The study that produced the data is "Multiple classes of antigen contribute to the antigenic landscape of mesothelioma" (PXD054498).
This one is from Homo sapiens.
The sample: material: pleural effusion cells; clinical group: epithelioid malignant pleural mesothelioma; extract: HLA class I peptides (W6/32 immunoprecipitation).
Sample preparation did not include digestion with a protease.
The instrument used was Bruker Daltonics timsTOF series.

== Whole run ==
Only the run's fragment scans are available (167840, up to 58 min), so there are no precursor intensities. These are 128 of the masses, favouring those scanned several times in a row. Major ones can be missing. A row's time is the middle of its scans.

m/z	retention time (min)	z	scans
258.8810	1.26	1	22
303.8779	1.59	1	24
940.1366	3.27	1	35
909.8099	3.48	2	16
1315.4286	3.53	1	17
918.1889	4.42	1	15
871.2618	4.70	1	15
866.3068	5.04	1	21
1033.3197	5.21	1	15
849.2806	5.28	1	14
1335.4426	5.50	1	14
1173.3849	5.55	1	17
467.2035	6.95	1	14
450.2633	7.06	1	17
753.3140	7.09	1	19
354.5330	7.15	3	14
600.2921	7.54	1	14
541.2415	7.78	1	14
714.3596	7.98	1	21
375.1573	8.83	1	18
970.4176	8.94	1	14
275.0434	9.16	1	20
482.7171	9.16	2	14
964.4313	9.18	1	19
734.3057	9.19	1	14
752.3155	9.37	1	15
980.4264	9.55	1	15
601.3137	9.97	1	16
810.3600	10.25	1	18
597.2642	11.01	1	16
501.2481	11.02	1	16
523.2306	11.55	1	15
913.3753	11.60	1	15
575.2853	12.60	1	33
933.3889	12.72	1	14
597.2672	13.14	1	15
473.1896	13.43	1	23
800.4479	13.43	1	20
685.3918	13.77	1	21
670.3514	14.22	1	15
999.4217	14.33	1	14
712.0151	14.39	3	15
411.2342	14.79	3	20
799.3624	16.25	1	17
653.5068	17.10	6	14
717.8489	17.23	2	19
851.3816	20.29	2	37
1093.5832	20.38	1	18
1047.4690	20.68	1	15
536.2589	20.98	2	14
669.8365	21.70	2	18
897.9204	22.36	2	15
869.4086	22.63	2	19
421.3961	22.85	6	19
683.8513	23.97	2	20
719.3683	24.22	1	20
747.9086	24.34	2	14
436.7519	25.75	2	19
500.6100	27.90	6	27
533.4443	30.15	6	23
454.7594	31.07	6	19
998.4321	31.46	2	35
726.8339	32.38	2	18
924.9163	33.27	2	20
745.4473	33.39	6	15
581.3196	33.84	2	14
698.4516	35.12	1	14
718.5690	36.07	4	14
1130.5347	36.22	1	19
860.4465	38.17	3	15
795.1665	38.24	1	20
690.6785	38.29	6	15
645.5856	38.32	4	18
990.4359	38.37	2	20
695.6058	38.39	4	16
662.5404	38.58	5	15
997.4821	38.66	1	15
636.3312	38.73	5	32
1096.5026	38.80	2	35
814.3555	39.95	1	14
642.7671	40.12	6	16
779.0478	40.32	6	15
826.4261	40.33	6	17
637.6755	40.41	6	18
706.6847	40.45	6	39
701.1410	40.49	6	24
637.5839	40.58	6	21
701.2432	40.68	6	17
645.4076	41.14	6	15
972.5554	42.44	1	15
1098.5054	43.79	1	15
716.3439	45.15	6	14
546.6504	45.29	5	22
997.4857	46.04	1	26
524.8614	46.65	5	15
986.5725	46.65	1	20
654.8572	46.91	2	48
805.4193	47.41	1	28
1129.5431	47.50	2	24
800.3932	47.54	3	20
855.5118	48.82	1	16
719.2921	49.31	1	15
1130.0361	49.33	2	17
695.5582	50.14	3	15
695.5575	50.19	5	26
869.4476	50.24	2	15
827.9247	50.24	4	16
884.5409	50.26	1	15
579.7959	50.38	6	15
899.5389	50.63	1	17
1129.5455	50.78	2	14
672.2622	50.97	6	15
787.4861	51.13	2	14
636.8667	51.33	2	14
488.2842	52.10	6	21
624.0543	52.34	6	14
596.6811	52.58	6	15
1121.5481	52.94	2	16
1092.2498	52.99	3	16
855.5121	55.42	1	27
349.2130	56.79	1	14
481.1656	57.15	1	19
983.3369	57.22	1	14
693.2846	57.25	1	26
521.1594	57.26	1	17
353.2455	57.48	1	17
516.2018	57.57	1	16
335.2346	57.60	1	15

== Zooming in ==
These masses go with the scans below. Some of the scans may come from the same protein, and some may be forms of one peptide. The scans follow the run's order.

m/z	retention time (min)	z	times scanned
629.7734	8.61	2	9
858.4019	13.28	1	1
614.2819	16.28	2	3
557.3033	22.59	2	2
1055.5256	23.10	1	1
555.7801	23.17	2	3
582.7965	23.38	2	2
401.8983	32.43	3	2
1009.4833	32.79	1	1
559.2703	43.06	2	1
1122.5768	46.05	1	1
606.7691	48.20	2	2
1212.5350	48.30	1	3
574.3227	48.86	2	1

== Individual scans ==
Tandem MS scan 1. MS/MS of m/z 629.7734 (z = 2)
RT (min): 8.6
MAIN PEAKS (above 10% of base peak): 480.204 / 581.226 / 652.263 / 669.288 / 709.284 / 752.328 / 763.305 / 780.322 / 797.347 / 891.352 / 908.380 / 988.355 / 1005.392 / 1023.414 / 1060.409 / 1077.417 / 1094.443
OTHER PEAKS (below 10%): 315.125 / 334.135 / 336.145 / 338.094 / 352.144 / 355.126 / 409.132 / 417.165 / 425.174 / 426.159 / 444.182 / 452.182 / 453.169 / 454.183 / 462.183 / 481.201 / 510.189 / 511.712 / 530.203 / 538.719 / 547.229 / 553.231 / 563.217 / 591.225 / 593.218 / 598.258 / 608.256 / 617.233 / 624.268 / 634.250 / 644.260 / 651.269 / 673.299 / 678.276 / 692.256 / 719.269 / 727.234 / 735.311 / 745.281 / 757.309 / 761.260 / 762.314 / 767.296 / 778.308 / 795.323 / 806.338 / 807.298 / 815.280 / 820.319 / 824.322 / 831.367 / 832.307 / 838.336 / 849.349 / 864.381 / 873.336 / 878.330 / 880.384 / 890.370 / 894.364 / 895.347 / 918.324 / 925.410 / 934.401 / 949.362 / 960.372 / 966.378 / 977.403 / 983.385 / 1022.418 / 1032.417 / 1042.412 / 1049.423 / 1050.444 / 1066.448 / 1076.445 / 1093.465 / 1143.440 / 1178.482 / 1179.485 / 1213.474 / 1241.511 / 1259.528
Interpretation: no confident match
Some peaks fit a peptide that may have been co-isolated: AQHDEAQQNAF/2 at m/z 629.77, with b4 452.182, b5 581.226, b6 652.263, b7 780.322, b8 908.380, b9 1022.418, b10 1093.465

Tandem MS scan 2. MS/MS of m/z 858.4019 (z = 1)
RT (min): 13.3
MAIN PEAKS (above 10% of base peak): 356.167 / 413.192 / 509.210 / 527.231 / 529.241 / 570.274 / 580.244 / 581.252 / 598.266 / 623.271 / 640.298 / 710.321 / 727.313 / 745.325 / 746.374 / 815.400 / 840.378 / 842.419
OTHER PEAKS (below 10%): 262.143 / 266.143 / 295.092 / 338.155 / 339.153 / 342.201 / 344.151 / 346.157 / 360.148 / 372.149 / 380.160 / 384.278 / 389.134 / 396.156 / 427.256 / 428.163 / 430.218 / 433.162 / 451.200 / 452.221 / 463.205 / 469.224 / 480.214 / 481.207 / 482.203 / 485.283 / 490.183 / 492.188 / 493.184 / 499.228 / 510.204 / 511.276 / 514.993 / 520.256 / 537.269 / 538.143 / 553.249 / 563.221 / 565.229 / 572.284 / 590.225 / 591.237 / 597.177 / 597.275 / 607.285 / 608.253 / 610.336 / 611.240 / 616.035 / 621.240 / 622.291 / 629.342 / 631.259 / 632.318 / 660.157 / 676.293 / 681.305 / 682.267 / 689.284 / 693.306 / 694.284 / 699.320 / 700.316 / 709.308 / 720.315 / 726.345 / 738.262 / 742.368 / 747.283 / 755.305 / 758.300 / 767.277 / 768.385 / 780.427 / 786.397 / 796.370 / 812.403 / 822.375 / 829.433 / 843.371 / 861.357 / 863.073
Interpretation: FAHGNAEL
Reliability: 99%
Other possibilities: none
Protein: Zinc finger CCCH domain-containing protein 7A (ZC3H7A, Q8IWR0)
Labelled peaks:
m/z 356.167: b3
m/z 372.149: internal-GNAE
m/z 380.160: internal-AHGN
m/z 413.192: b4
m/z 510.204: b5-NH3
m/z 527.231: b5
m/z 570.274: a6
m/z 598.266: b6
m/z 622.291: y6-H2O
m/z 623.271: y6-NH3
m/z 640.298: y6
m/z 699.320: a7
m/z 709.308: b7-H2O
m/z 727.313: b7
m/z 840.378: precursor-H2O

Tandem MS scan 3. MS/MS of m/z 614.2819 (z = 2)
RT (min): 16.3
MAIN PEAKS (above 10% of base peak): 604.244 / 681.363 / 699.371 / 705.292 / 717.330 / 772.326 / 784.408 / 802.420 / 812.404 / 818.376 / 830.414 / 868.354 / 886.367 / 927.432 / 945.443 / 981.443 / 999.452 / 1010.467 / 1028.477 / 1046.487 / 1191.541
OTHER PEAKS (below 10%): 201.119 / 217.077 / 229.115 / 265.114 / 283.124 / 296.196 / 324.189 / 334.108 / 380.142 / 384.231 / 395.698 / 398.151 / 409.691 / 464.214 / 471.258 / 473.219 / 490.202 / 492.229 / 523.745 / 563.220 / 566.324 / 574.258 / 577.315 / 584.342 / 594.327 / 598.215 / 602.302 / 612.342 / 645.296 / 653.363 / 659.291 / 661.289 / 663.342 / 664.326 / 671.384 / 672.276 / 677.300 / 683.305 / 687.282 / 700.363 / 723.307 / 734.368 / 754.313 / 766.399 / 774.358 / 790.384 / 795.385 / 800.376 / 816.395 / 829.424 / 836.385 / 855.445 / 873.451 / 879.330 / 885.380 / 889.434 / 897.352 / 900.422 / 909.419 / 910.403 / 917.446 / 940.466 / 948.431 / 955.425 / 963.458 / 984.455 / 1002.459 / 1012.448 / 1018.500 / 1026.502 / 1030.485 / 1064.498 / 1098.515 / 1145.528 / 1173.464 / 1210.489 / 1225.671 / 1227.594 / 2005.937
Interpretation: EVINRSMDTY
Reliability: 99%
Other possibilities: none
Protein: Guided entry of tail-anchored proteins factor CAMLG (CAMLG, P49069)
Labelled peaks:
m/z 201.119: a2
m/z 217.077: internal-DT
m/z 229.115: b2
m/z 265.114: y2-H2O
m/z 283.124: y2
m/z 324.189: b3-H2O
m/z 334.108: internal-SMD
m/z 380.142: y3-H2O
m/z 384.231: internal-INR
m/z 398.151: y3
m/z 464.214: b8-H2O 2+
m/z 471.258: internal-INRS
m/z 473.219: b8 2+
m/z 490.202: internal-RSMD
m/z 523.745: b9 2+
m/z 584.342: a5
m/z 594.327: b5-H2O
m/z 598.215: y5-H2O
m/z 612.342: b5
m/z 671.384: a6
m/z 681.363: b6-H2O
m/z 699.371: b6
m/z 700.363: b6 iso1
m/z 754.313: y6-H2O
m/z 772.326: y6
m/z 802.420: a7
m/z 812.404: b7-H2O
m/z 830.414: b7
m/z 868.354: y7-H2O
m/z 886.367: y7
m/z 917.446: a8
m/z 927.432: b8-H2O
m/z 945.443: b8
m/z 981.443: y8-H2O
m/z 999.452: y8
m/z 1018.500: a9
m/z 1028.477: b9-H2O
m/z 1046.487: b9
m/z 1098.515: y9

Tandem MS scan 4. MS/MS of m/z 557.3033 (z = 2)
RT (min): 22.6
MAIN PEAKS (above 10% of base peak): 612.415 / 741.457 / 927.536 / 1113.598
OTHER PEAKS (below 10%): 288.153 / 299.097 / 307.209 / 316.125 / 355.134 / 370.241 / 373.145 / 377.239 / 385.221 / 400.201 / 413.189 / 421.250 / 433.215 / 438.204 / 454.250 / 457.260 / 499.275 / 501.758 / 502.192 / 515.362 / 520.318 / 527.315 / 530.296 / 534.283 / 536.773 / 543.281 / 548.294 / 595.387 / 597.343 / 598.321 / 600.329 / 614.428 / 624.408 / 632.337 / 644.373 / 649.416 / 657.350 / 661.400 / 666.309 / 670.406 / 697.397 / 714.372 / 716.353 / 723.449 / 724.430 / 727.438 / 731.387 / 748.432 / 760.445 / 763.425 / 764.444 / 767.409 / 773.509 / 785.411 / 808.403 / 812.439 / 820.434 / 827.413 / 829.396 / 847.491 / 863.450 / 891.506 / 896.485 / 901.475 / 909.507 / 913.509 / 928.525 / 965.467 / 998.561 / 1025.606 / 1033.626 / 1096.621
Interpretation: DAWEPKVLR
Reliability: 99%
Other possibilities: none
Protein: rRNA methyltransferase 3, mitochondrial (MRM3, Q9HC36)
Labelled peaks:
m/z 316.125: internal-WE
m/z 355.134: b3-H2O
m/z 370.241: y3-NH3
m/z 373.145: b3
m/z 502.192: b4
m/z 515.362: y4
m/z 548.294: precursor-H2O 2+
m/z 595.387: y5-NH3
m/z 612.415: y5
m/z 723.449: y6-H2O
m/z 724.430: y6-NH3
m/z 741.457: y6
m/z 808.403: b7-H2O
m/z 927.536: y7
m/z 928.525: y7 iso1
m/z 998.561: y8
m/z 1113.598: precursor

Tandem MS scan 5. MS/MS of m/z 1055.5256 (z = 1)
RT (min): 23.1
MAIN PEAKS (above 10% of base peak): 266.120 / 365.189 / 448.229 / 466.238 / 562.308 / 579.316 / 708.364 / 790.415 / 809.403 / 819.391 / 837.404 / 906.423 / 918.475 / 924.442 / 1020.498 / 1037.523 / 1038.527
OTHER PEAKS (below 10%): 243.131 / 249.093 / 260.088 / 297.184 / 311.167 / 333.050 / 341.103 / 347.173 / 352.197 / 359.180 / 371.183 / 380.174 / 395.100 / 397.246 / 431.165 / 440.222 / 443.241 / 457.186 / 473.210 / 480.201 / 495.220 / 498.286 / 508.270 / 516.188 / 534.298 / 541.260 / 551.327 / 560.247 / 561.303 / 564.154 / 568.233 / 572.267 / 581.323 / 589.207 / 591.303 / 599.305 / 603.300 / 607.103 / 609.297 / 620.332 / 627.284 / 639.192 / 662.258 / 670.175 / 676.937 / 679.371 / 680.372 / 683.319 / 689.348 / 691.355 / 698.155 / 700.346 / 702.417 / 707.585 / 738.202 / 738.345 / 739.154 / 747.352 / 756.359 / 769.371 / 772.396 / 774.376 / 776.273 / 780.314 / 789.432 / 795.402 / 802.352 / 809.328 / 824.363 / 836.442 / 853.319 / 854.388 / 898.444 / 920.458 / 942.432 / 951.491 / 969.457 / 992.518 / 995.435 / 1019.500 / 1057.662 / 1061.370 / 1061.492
Interpretation: HQVTLEESL
Reliability: 99%
Other possibilities: none
Protein: BMP-2-inducible protein kinase (BMP2K, Q9NSY1)
Labelled peaks:
m/z 243.131: internal-LE
m/z 266.120: b2
m/z 365.189: b3
m/z 443.241: internal-VTLE
m/z 448.229: b4-H2O
m/z 466.238: b4
m/z 551.327: a5
m/z 561.303: b5-H2O
m/z 562.308: b5-NH3
m/z 579.316: b5
m/z 680.372: a6
m/z 691.355: y6
m/z 708.364: b6
m/z 772.396: y7-H2O
m/z 790.415: y7
m/z 809.403: a7
m/z 819.391: b7-H2O
m/z 837.404: b7
m/z 906.423: b8-H2O
m/z 918.475: y8
m/z 924.442: b8
m/z 1037.523: precursor-H2O
m/z 1038.527: precursor-NH3

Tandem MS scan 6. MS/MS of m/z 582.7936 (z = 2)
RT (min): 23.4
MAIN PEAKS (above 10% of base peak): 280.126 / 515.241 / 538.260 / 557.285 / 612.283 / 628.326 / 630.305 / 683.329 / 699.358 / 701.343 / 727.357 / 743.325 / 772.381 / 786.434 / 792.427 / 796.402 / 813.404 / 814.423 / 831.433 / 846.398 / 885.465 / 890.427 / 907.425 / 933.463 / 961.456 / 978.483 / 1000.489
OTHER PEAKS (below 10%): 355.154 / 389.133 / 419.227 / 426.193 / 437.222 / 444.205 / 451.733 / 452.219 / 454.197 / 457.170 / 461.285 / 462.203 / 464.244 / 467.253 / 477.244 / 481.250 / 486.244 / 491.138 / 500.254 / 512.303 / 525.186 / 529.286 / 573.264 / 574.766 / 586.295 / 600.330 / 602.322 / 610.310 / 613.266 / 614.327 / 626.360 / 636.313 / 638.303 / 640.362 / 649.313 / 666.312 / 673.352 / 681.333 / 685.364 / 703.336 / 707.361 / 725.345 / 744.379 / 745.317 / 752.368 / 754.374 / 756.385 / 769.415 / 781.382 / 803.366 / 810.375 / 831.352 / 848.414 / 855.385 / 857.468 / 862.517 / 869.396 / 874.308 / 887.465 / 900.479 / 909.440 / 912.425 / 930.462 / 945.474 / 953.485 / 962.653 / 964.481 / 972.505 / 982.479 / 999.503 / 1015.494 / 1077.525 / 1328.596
Interpretation: SVADKEAIANF
Reliability: 99%
Other possibilities: none
Protein: BMP-2-inducible protein kinase (BMP2K, Q9NSY1)
Labelled peaks:
m/z 280.126: y2
m/z 355.154: b4-H2O
m/z 444.205: internal-ADKE
m/z 464.244: y4
m/z 500.254: b10 2+
m/z 612.283: b6-H2O
m/z 613.266: b6-NH3
m/z 630.305: b6
m/z 673.352: a7
m/z 683.329: b7-H2O
m/z 701.343: b7
m/z 786.434: a8
m/z 792.427: y7
m/z 796.402: b8-H2O
m/z 814.423: b8
m/z 857.468: a9
m/z 885.465: b9
m/z 890.427: y8-NH3
m/z 961.456: y9-NH3
m/z 978.483: y9
m/z 982.479: b10-NH3
m/z 999.503: b10

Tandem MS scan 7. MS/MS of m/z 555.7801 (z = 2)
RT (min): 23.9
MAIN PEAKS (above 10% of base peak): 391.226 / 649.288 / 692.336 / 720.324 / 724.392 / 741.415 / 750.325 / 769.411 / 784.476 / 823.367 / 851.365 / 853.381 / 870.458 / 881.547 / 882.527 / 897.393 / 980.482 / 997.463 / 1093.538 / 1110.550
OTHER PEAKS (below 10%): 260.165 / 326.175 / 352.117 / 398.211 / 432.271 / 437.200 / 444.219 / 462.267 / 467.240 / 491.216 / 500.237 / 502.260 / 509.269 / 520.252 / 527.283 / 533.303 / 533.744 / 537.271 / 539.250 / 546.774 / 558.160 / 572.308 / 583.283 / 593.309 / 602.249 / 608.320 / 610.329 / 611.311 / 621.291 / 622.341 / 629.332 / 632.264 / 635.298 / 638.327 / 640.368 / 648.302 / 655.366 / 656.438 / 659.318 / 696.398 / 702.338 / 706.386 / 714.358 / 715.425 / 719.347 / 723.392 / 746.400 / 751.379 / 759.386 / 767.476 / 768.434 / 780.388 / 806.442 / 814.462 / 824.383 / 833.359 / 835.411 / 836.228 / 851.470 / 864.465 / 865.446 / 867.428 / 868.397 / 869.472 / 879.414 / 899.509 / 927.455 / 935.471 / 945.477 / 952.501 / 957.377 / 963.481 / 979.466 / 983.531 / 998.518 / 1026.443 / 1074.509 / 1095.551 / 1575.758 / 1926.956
Interpretation: SRFEEAMKL
Reliability: 98%
Other possibilities: none
Protein: Guided entry of tail-anchored proteins factor CAMLG (CAMLG, P49069)
Labelled peaks:
m/z 391.226: y3
m/z 462.267: y4
m/z 502.260: b4-H2O
m/z 520.252: b4
m/z 546.774: precursor-H2O 2+
m/z 621.291: a5
m/z 632.264: b5-NH3
m/z 649.288: b5
m/z 692.336: a6
m/z 702.338: b6-H2O
m/z 720.324: b6
m/z 823.367: a7
m/z 824.383: a7 iso1
m/z 833.359: b7-H2O
m/z 851.365: b7
m/z 867.428: y7
m/z 979.466: b8
m/z 1110.550: precursor

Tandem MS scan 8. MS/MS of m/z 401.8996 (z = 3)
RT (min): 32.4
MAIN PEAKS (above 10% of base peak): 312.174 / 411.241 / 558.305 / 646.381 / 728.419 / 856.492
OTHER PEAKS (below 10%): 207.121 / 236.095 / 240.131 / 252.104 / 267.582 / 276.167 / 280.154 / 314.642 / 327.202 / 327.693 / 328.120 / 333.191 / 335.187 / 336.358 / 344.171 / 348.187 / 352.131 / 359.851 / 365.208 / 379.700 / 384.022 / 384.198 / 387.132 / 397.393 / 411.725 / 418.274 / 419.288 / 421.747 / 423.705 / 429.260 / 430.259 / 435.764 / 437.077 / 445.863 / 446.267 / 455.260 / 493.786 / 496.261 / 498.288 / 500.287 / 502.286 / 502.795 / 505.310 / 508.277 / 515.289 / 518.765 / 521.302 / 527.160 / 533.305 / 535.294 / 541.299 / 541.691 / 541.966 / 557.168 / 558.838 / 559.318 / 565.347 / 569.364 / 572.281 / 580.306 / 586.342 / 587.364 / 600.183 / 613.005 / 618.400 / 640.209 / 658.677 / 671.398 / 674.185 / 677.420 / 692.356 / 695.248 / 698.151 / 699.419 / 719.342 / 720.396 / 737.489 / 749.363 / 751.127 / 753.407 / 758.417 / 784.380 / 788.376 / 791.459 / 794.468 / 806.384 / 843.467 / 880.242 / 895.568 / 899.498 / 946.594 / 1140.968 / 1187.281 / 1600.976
Interpretation: SIFKGIFVHR
Reliability: 99%
Other possibilities: none
Protein: Cohesin subunit SA-1 (STAG1, Q8WVM7)
Labelled peaks:
m/z 276.167: internal-FK
m/z 312.174: y2
m/z 327.693: y5-NH3 2+
m/z 333.191: internal-FKG
m/z 348.187: b3
m/z 384.198: internal-FVH
m/z 411.241: y3
m/z 446.267: internal-IFKG
m/z 493.786: y8-NH3 2+
m/z 502.286: y8 2+
m/z 505.310: a5
m/z 515.289: b9 2+
m/z 533.305: b5
m/z 558.305: y4
m/z 558.838: y9 2+
m/z 559.318: y4 iso1
m/z 646.381: b6
m/z 671.398: y5
m/z 728.419: y6
m/z 856.492: y7

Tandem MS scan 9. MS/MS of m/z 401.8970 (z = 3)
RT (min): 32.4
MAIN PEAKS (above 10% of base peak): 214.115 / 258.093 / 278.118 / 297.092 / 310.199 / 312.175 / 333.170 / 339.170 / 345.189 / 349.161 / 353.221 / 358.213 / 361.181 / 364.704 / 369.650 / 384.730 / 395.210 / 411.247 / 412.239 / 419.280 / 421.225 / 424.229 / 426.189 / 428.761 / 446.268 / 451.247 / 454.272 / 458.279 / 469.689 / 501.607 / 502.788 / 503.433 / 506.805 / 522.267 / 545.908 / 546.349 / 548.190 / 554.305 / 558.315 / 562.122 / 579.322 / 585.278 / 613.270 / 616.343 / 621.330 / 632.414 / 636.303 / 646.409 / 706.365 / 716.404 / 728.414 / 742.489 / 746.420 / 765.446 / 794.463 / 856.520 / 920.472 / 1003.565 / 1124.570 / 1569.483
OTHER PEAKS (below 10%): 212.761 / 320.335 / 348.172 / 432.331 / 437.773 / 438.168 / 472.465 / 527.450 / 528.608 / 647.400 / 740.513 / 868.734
The same precursor as scan 8 and at about the same time. Recurring here: scan 8's y2, y3, y4 and y6.
Interpretation: SIFKGIFVHR
Reliability: 90%
Other possibilities: none
Protein: Cohesin subunit SA-1 (STAG1, Q8WVM7)
Labelled peaks:
m/z 312.175: y2
m/z 364.704: y6 2+
m/z 411.247: y3
m/z 428.761: y7 2+
m/z 437.773: b8-H2O 2+
m/z 458.279: b4-H2O
m/z 558.315: y4
m/z 646.409: b6
m/z 728.414: y6
m/z 856.520: y7
m/z 1003.565: y8

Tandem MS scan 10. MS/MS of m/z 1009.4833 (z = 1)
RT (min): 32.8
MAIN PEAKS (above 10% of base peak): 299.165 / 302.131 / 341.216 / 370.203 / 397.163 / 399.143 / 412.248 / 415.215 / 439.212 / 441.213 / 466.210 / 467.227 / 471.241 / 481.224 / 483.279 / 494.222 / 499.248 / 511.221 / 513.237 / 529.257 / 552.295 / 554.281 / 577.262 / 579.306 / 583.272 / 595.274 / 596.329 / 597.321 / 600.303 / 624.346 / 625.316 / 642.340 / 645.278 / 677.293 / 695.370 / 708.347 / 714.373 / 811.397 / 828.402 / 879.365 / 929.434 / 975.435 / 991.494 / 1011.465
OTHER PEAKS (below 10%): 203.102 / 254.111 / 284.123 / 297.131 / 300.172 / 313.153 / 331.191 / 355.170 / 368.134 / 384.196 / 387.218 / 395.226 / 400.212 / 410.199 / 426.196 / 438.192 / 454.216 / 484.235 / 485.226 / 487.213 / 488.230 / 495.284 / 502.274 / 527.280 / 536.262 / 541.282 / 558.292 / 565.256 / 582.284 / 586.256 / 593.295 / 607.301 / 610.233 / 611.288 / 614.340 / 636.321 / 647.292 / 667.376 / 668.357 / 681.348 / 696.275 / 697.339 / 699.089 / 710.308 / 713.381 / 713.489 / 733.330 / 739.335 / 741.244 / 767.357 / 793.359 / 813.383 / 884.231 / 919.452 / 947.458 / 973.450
Interpretation: TEALNIADY
Reliability: 99%
Other possibilities: none
Protein: Zinc finger CCCH domain-containing protein 7A (ZC3H7A, Q8IWR0)
Labelled peaks:
m/z 203.102: a2
m/z 299.165: internal-ALN
m/z 300.172: internal-ALN iso1
m/z 302.131: b3
m/z 341.216: internal-LNI
m/z 387.218: a4
m/z 412.248: internal-ALNI
m/z 415.215: b4
m/z 481.224: y4
m/z 529.257: b5
m/z 577.262: y5-H2O
m/z 595.274: y5
m/z 614.340: a6
m/z 625.316: b6-NH3
m/z 642.340: b6
m/z 695.370: b7-H2O
m/z 708.347: y6
m/z 713.381: b7
m/z 828.402: b8

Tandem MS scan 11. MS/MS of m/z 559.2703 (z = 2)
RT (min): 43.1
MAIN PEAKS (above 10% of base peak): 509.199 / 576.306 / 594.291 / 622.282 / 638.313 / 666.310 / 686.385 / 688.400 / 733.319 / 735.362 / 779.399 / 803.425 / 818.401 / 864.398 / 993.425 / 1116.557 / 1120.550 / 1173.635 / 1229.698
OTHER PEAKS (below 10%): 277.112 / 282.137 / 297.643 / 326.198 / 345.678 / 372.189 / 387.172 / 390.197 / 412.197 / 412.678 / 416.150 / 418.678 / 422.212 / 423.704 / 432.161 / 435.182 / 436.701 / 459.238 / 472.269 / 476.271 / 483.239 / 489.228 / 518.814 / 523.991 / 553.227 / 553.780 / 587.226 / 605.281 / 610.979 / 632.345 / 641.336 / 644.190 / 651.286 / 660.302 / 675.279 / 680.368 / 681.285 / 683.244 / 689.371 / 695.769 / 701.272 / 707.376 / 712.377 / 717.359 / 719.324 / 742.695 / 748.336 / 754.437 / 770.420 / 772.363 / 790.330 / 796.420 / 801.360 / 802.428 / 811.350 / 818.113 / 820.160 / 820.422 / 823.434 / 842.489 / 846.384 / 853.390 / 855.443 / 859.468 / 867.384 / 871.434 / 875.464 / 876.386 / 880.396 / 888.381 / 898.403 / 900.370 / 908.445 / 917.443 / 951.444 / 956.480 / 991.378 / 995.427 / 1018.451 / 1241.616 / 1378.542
Interpretation: unassigned

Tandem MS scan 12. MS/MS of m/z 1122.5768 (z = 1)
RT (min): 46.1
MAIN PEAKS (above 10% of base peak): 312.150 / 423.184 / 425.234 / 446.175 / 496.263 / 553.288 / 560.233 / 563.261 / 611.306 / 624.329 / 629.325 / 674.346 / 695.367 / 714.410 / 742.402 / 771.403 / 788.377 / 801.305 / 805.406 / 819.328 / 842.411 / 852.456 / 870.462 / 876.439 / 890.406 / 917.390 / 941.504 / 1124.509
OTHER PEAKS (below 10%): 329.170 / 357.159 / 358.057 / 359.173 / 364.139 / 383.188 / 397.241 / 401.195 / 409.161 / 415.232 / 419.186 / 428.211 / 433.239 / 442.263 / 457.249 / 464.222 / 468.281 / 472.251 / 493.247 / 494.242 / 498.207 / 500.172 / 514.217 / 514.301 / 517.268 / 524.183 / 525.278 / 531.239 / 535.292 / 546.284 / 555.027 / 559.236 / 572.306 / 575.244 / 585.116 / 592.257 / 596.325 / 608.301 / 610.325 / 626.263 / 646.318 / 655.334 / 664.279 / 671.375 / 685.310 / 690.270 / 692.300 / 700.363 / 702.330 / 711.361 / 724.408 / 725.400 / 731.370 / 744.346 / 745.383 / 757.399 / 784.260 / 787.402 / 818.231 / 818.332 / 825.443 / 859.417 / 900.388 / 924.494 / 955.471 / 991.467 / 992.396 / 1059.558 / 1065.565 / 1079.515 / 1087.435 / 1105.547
Interpretation: FVAPVDLQAY
Reliability: 99%
Other possibilities: none
Protein: PH-interacting protein (PHIP, Q8WWQ0)
Labelled peaks:
m/z 312.150: internal-PVD
m/z 383.188: internal-APVD
m/z 415.232: b4
m/z 425.234: internal-PVDL
m/z 428.211: internal-DLQA
m/z 514.301: b5
m/z 553.288: internal-PVDLQ
m/z 592.257: y5-NH3
m/z 611.306: b6-H2O
m/z 624.329: internal-PVDLQA
m/z 629.325: b6
m/z 714.410: a7
m/z 724.408: b7-H2O
m/z 725.400: b7-H2O iso1
m/z 742.402: b7
m/z 787.402: y7-H2O
m/z 788.377: y7-NH3
m/z 805.406: y7
m/z 852.456: b8-H2O
m/z 859.417: y8-NH3
m/z 870.462: b8
m/z 876.439: y8
m/z 924.494: b9-NH3
m/z 941.504: b9
m/z 1105.547: precursor-NH3
Further peaks fit a co-eluting peptide: SEDNIMQVW/1 at m/z 1121.49, with b5 559.236, y4 563.261, b6 690.270, b7 818.332, b8 917.390

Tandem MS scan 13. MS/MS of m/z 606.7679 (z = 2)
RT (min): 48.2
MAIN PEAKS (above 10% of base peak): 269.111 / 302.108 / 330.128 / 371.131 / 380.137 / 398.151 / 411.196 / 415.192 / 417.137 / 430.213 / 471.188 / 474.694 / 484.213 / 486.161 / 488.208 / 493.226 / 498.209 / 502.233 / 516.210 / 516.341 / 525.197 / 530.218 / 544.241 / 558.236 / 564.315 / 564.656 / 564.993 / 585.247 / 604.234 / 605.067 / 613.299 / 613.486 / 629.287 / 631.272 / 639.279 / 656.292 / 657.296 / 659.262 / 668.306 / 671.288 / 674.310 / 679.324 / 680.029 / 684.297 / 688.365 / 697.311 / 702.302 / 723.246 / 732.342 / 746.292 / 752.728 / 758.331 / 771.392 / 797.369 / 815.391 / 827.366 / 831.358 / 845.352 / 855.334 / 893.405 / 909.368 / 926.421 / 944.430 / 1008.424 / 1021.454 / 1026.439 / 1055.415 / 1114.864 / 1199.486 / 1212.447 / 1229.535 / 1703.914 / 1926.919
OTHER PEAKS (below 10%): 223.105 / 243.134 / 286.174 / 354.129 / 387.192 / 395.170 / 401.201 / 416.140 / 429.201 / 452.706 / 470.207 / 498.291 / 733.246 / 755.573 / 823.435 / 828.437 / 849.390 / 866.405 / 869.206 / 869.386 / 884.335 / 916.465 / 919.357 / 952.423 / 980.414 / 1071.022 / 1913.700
Interpretation: SVVDDWIESY
Reliability: 99%
Other possibilities: none
Protein: Cohesin subunit SA-1 (STAG1, Q8WVM7) (or a close relative)
Labelled peaks:
m/z 269.111: y2
m/z 286.174: b3
m/z 330.128: internal-VDD
m/z 380.137: y3-H2O
m/z 398.151: y3
m/z 401.201: b4
m/z 415.192: internal-DWI
m/z 417.137: internal-DDW
m/z 429.201: internal-VVDD
m/z 493.226: y4-H2O
m/z 498.209: b5-H2O
m/z 516.210: internal-VDDW
m/z 530.218: internal-DDWI
m/z 544.241: internal-DWIE
m/z 674.310: a6
m/z 684.297: b6-H2O
m/z 697.311: y5
m/z 702.302: b6
m/z 797.369: b7-H2O
m/z 815.391: b7
m/z 909.368: y7-H2O
m/z 926.421: b8-H2O
m/z 944.430: b8
m/z 1008.424: y8-H2O
m/z 1026.439: y8

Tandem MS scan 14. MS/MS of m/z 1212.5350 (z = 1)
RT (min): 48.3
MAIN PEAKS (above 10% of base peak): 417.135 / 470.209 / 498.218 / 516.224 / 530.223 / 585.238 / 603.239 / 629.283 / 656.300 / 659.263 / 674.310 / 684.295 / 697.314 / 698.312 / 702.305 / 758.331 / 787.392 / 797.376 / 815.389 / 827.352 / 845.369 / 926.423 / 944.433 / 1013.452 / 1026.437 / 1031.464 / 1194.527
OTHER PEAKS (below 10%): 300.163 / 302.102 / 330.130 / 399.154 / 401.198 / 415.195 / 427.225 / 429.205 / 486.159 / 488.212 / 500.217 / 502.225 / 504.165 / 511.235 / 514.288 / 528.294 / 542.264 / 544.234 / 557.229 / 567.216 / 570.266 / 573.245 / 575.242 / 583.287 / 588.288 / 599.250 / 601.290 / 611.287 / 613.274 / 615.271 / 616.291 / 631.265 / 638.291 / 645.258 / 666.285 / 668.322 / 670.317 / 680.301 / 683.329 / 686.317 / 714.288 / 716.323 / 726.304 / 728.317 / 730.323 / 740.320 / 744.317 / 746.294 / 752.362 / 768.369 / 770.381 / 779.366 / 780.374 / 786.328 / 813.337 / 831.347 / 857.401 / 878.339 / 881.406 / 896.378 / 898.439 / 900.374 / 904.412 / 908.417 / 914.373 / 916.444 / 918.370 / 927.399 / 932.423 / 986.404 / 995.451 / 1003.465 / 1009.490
Same neutral mass as scan 13, at another charge and at about the same time. Recurring here: that scan's b4, b6, b7, b8, y5 and y8.
Interpretation: SVVDDWIESY
Reliability: 99%
Other possibilities: none
Protein: Cohesin subunit SA-1 (STAG1, Q8WVM7) (or a close relative)
Labelled peaks:
m/z 330.130: internal-VDD
m/z 401.198: b4
m/z 415.195: internal-DWI
m/z 417.135: internal-DDW
m/z 429.205: internal-WIE
m/z 498.218: b5-H2O
m/z 511.235: y4
m/z 516.224: b5
m/z 530.223: internal-DDWI
m/z 544.234: internal-DWIE
m/z 674.310: a6
m/z 684.295: b6-H2O
m/z 697.314: y5
m/z 702.305: b6
m/z 787.392: a7
m/z 797.376: b7-H2O
m/z 815.389: b7
m/z 916.444: a8
m/z 926.423: b8-H2O
m/z 944.433: b8
m/z 1003.465: a9
m/z 1013.452: b9-H2O
m/z 1026.437: y8
m/z 1031.464: b9
m/z 1194.527: precursor-H2O

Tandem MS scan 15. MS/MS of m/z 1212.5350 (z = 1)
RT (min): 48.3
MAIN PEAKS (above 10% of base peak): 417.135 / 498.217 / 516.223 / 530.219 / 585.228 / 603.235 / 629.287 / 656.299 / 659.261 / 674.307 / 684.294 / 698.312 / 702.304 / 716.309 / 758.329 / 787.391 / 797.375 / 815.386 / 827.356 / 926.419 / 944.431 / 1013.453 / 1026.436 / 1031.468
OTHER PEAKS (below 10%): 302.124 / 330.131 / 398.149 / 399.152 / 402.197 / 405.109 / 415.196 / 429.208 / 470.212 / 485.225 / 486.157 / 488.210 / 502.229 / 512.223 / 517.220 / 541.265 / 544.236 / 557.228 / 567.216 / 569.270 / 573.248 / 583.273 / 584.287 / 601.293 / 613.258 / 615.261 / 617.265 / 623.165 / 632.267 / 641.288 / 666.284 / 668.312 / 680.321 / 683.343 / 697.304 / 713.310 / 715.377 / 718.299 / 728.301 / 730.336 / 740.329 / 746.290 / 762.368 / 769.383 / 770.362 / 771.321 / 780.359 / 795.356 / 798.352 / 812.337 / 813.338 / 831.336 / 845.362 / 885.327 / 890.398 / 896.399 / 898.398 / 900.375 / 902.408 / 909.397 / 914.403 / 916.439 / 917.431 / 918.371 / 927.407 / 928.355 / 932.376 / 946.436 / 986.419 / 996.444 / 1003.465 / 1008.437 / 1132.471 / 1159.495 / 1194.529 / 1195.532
The same precursor as scan 14 and at about the same time. Recurring here: scan 14's b5, b6, b7, b8, b9, y5 and y8.
Interpretation: SVVDDWIESY
Reliability: 99%
Other possibilities: none
Protein: Cohesin subunit SA-1 (STAG1, Q8WVM7) (or a close relative)
Labelled peaks:
m/z 330.131: internal-VDD
m/z 398.149: y3
m/z 415.196: internal-DWI
m/z 417.135: internal-DDW
m/z 429.208: internal-WIE
m/z 498.217: b5-H2O
m/z 516.223: b5
m/z 517.220: b5 iso1
m/z 530.219: internal-DDWI
m/z 544.236: internal-DWIE
m/z 674.307: a6
m/z 684.294: b6-H2O
m/z 697.304: y5
m/z 702.304: b6
m/z 787.391: a7
m/z 797.375: b7-H2O
m/z 812.337: y6
m/z 815.386: b7
m/z 916.439: a8
m/z 917.431: a8 iso1
m/z 926.419: b8-H2O
m/z 927.407: b8-H2O iso1
m/z 944.431: b8
m/z 1003.465: a9
m/z 1008.437: y8-H2O
m/z 1013.453: b9-H2O
m/z 1026.436: y8
m/z 1031.468: b9
m/z 1194.529: precursor-H2O
m/z 1195.532: precursor-NH3

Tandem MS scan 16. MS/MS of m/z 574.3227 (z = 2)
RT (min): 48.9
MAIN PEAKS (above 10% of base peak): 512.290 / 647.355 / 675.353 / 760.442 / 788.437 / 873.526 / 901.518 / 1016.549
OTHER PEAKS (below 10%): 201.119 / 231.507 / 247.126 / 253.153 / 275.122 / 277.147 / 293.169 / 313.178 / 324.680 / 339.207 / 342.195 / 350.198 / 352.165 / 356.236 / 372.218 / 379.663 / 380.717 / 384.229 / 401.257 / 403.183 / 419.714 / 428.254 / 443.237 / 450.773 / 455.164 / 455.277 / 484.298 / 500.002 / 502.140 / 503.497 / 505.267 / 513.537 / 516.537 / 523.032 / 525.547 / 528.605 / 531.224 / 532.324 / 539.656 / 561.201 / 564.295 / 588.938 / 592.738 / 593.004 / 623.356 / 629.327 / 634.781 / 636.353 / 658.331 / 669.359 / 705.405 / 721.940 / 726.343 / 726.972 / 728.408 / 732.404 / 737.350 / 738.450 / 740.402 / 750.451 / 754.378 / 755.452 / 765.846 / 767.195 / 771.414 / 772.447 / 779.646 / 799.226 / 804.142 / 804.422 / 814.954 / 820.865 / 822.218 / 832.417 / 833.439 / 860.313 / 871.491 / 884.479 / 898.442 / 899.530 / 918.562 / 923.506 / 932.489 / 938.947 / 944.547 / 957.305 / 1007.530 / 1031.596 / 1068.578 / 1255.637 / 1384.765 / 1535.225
Interpretation: NRLQYLIDL
Reliability: 99%
Other possibilities: none
Protein: Large ribosomal subunit protein uL15m (MRPL15, Q9P015)
Labelled peaks:
m/z 247.126: y2
m/z 342.195: y3-H2O
m/z 356.236: a3
m/z 384.229: b3
m/z 455.277: y4-H2O
m/z 484.298: a4
m/z 505.267: internal-YLID
m/z 512.290: b4
m/z 636.353: y5
m/z 647.355: a5
m/z 658.331: b5-NH3
m/z 675.353: b5
m/z 760.442: a6
m/z 771.414: b6-NH3
m/z 788.437: b6
m/z 873.526: a7
m/z 884.479: b7-NH3
m/z 901.518: b7
m/z 1016.549: b8

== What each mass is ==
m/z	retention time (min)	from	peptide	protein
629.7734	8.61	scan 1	unknown	-
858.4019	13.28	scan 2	FAHGNAEL	ZC3H7A
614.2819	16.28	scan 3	EVINRSMDTY	CAMLG
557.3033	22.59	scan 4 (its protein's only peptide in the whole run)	DAWEPKVLR	MRM3 (rests on one peptide)
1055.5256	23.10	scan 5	HQVTLEESL	BMP2K
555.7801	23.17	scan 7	SRFEEAMKL	CAMLG
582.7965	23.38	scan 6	SVADKEAIANF	BMP2K
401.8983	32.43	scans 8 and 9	SIFKGIFVHR	STAG1
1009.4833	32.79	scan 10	TEALNIADY	ZC3H7A
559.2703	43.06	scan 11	unknown	-
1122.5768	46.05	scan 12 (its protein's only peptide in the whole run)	FVAPVDLQAY	PHIP (rests on one peptide)
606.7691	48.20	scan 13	SVVDDWIESY	STAG1 (or a close relative)
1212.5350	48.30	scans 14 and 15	SVVDDWIESY	STAG1 (or a close relative)
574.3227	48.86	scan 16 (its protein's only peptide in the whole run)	NRLQYLIDL	MRPL15 (rests on one peptide)

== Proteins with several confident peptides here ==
- Scans 2 and 10: 2 peptides of Zinc finger CCCH domain-containing protein 7A (ZC3H7A, Q8IWR0). These scans cover residues 67-75 and 923-930 of its 971 residues.
- Scans 3 and 7: 2 peptides of Guided entry of tail-anchored proteins factor CAMLG (CAMLG, P49069). These scans cover residues 157-165 and 255-264 of its 296 residues.
- Scans 5 and 6: 2 peptides of BMP-2-inducible protein kinase (BMP2K, Q9NSY1). These scans cover residues 49-57 and 599-609 of its 1161 residues.
- Scans 8, 9, 13, 14 and 15: 2 peptides of Cohesin subunit SA-1 (STAG1, Q8WVM7). These scans cover residues 100-109 and 290-299 of its 1258 residues. 1 of the peptides could also come from a close relative.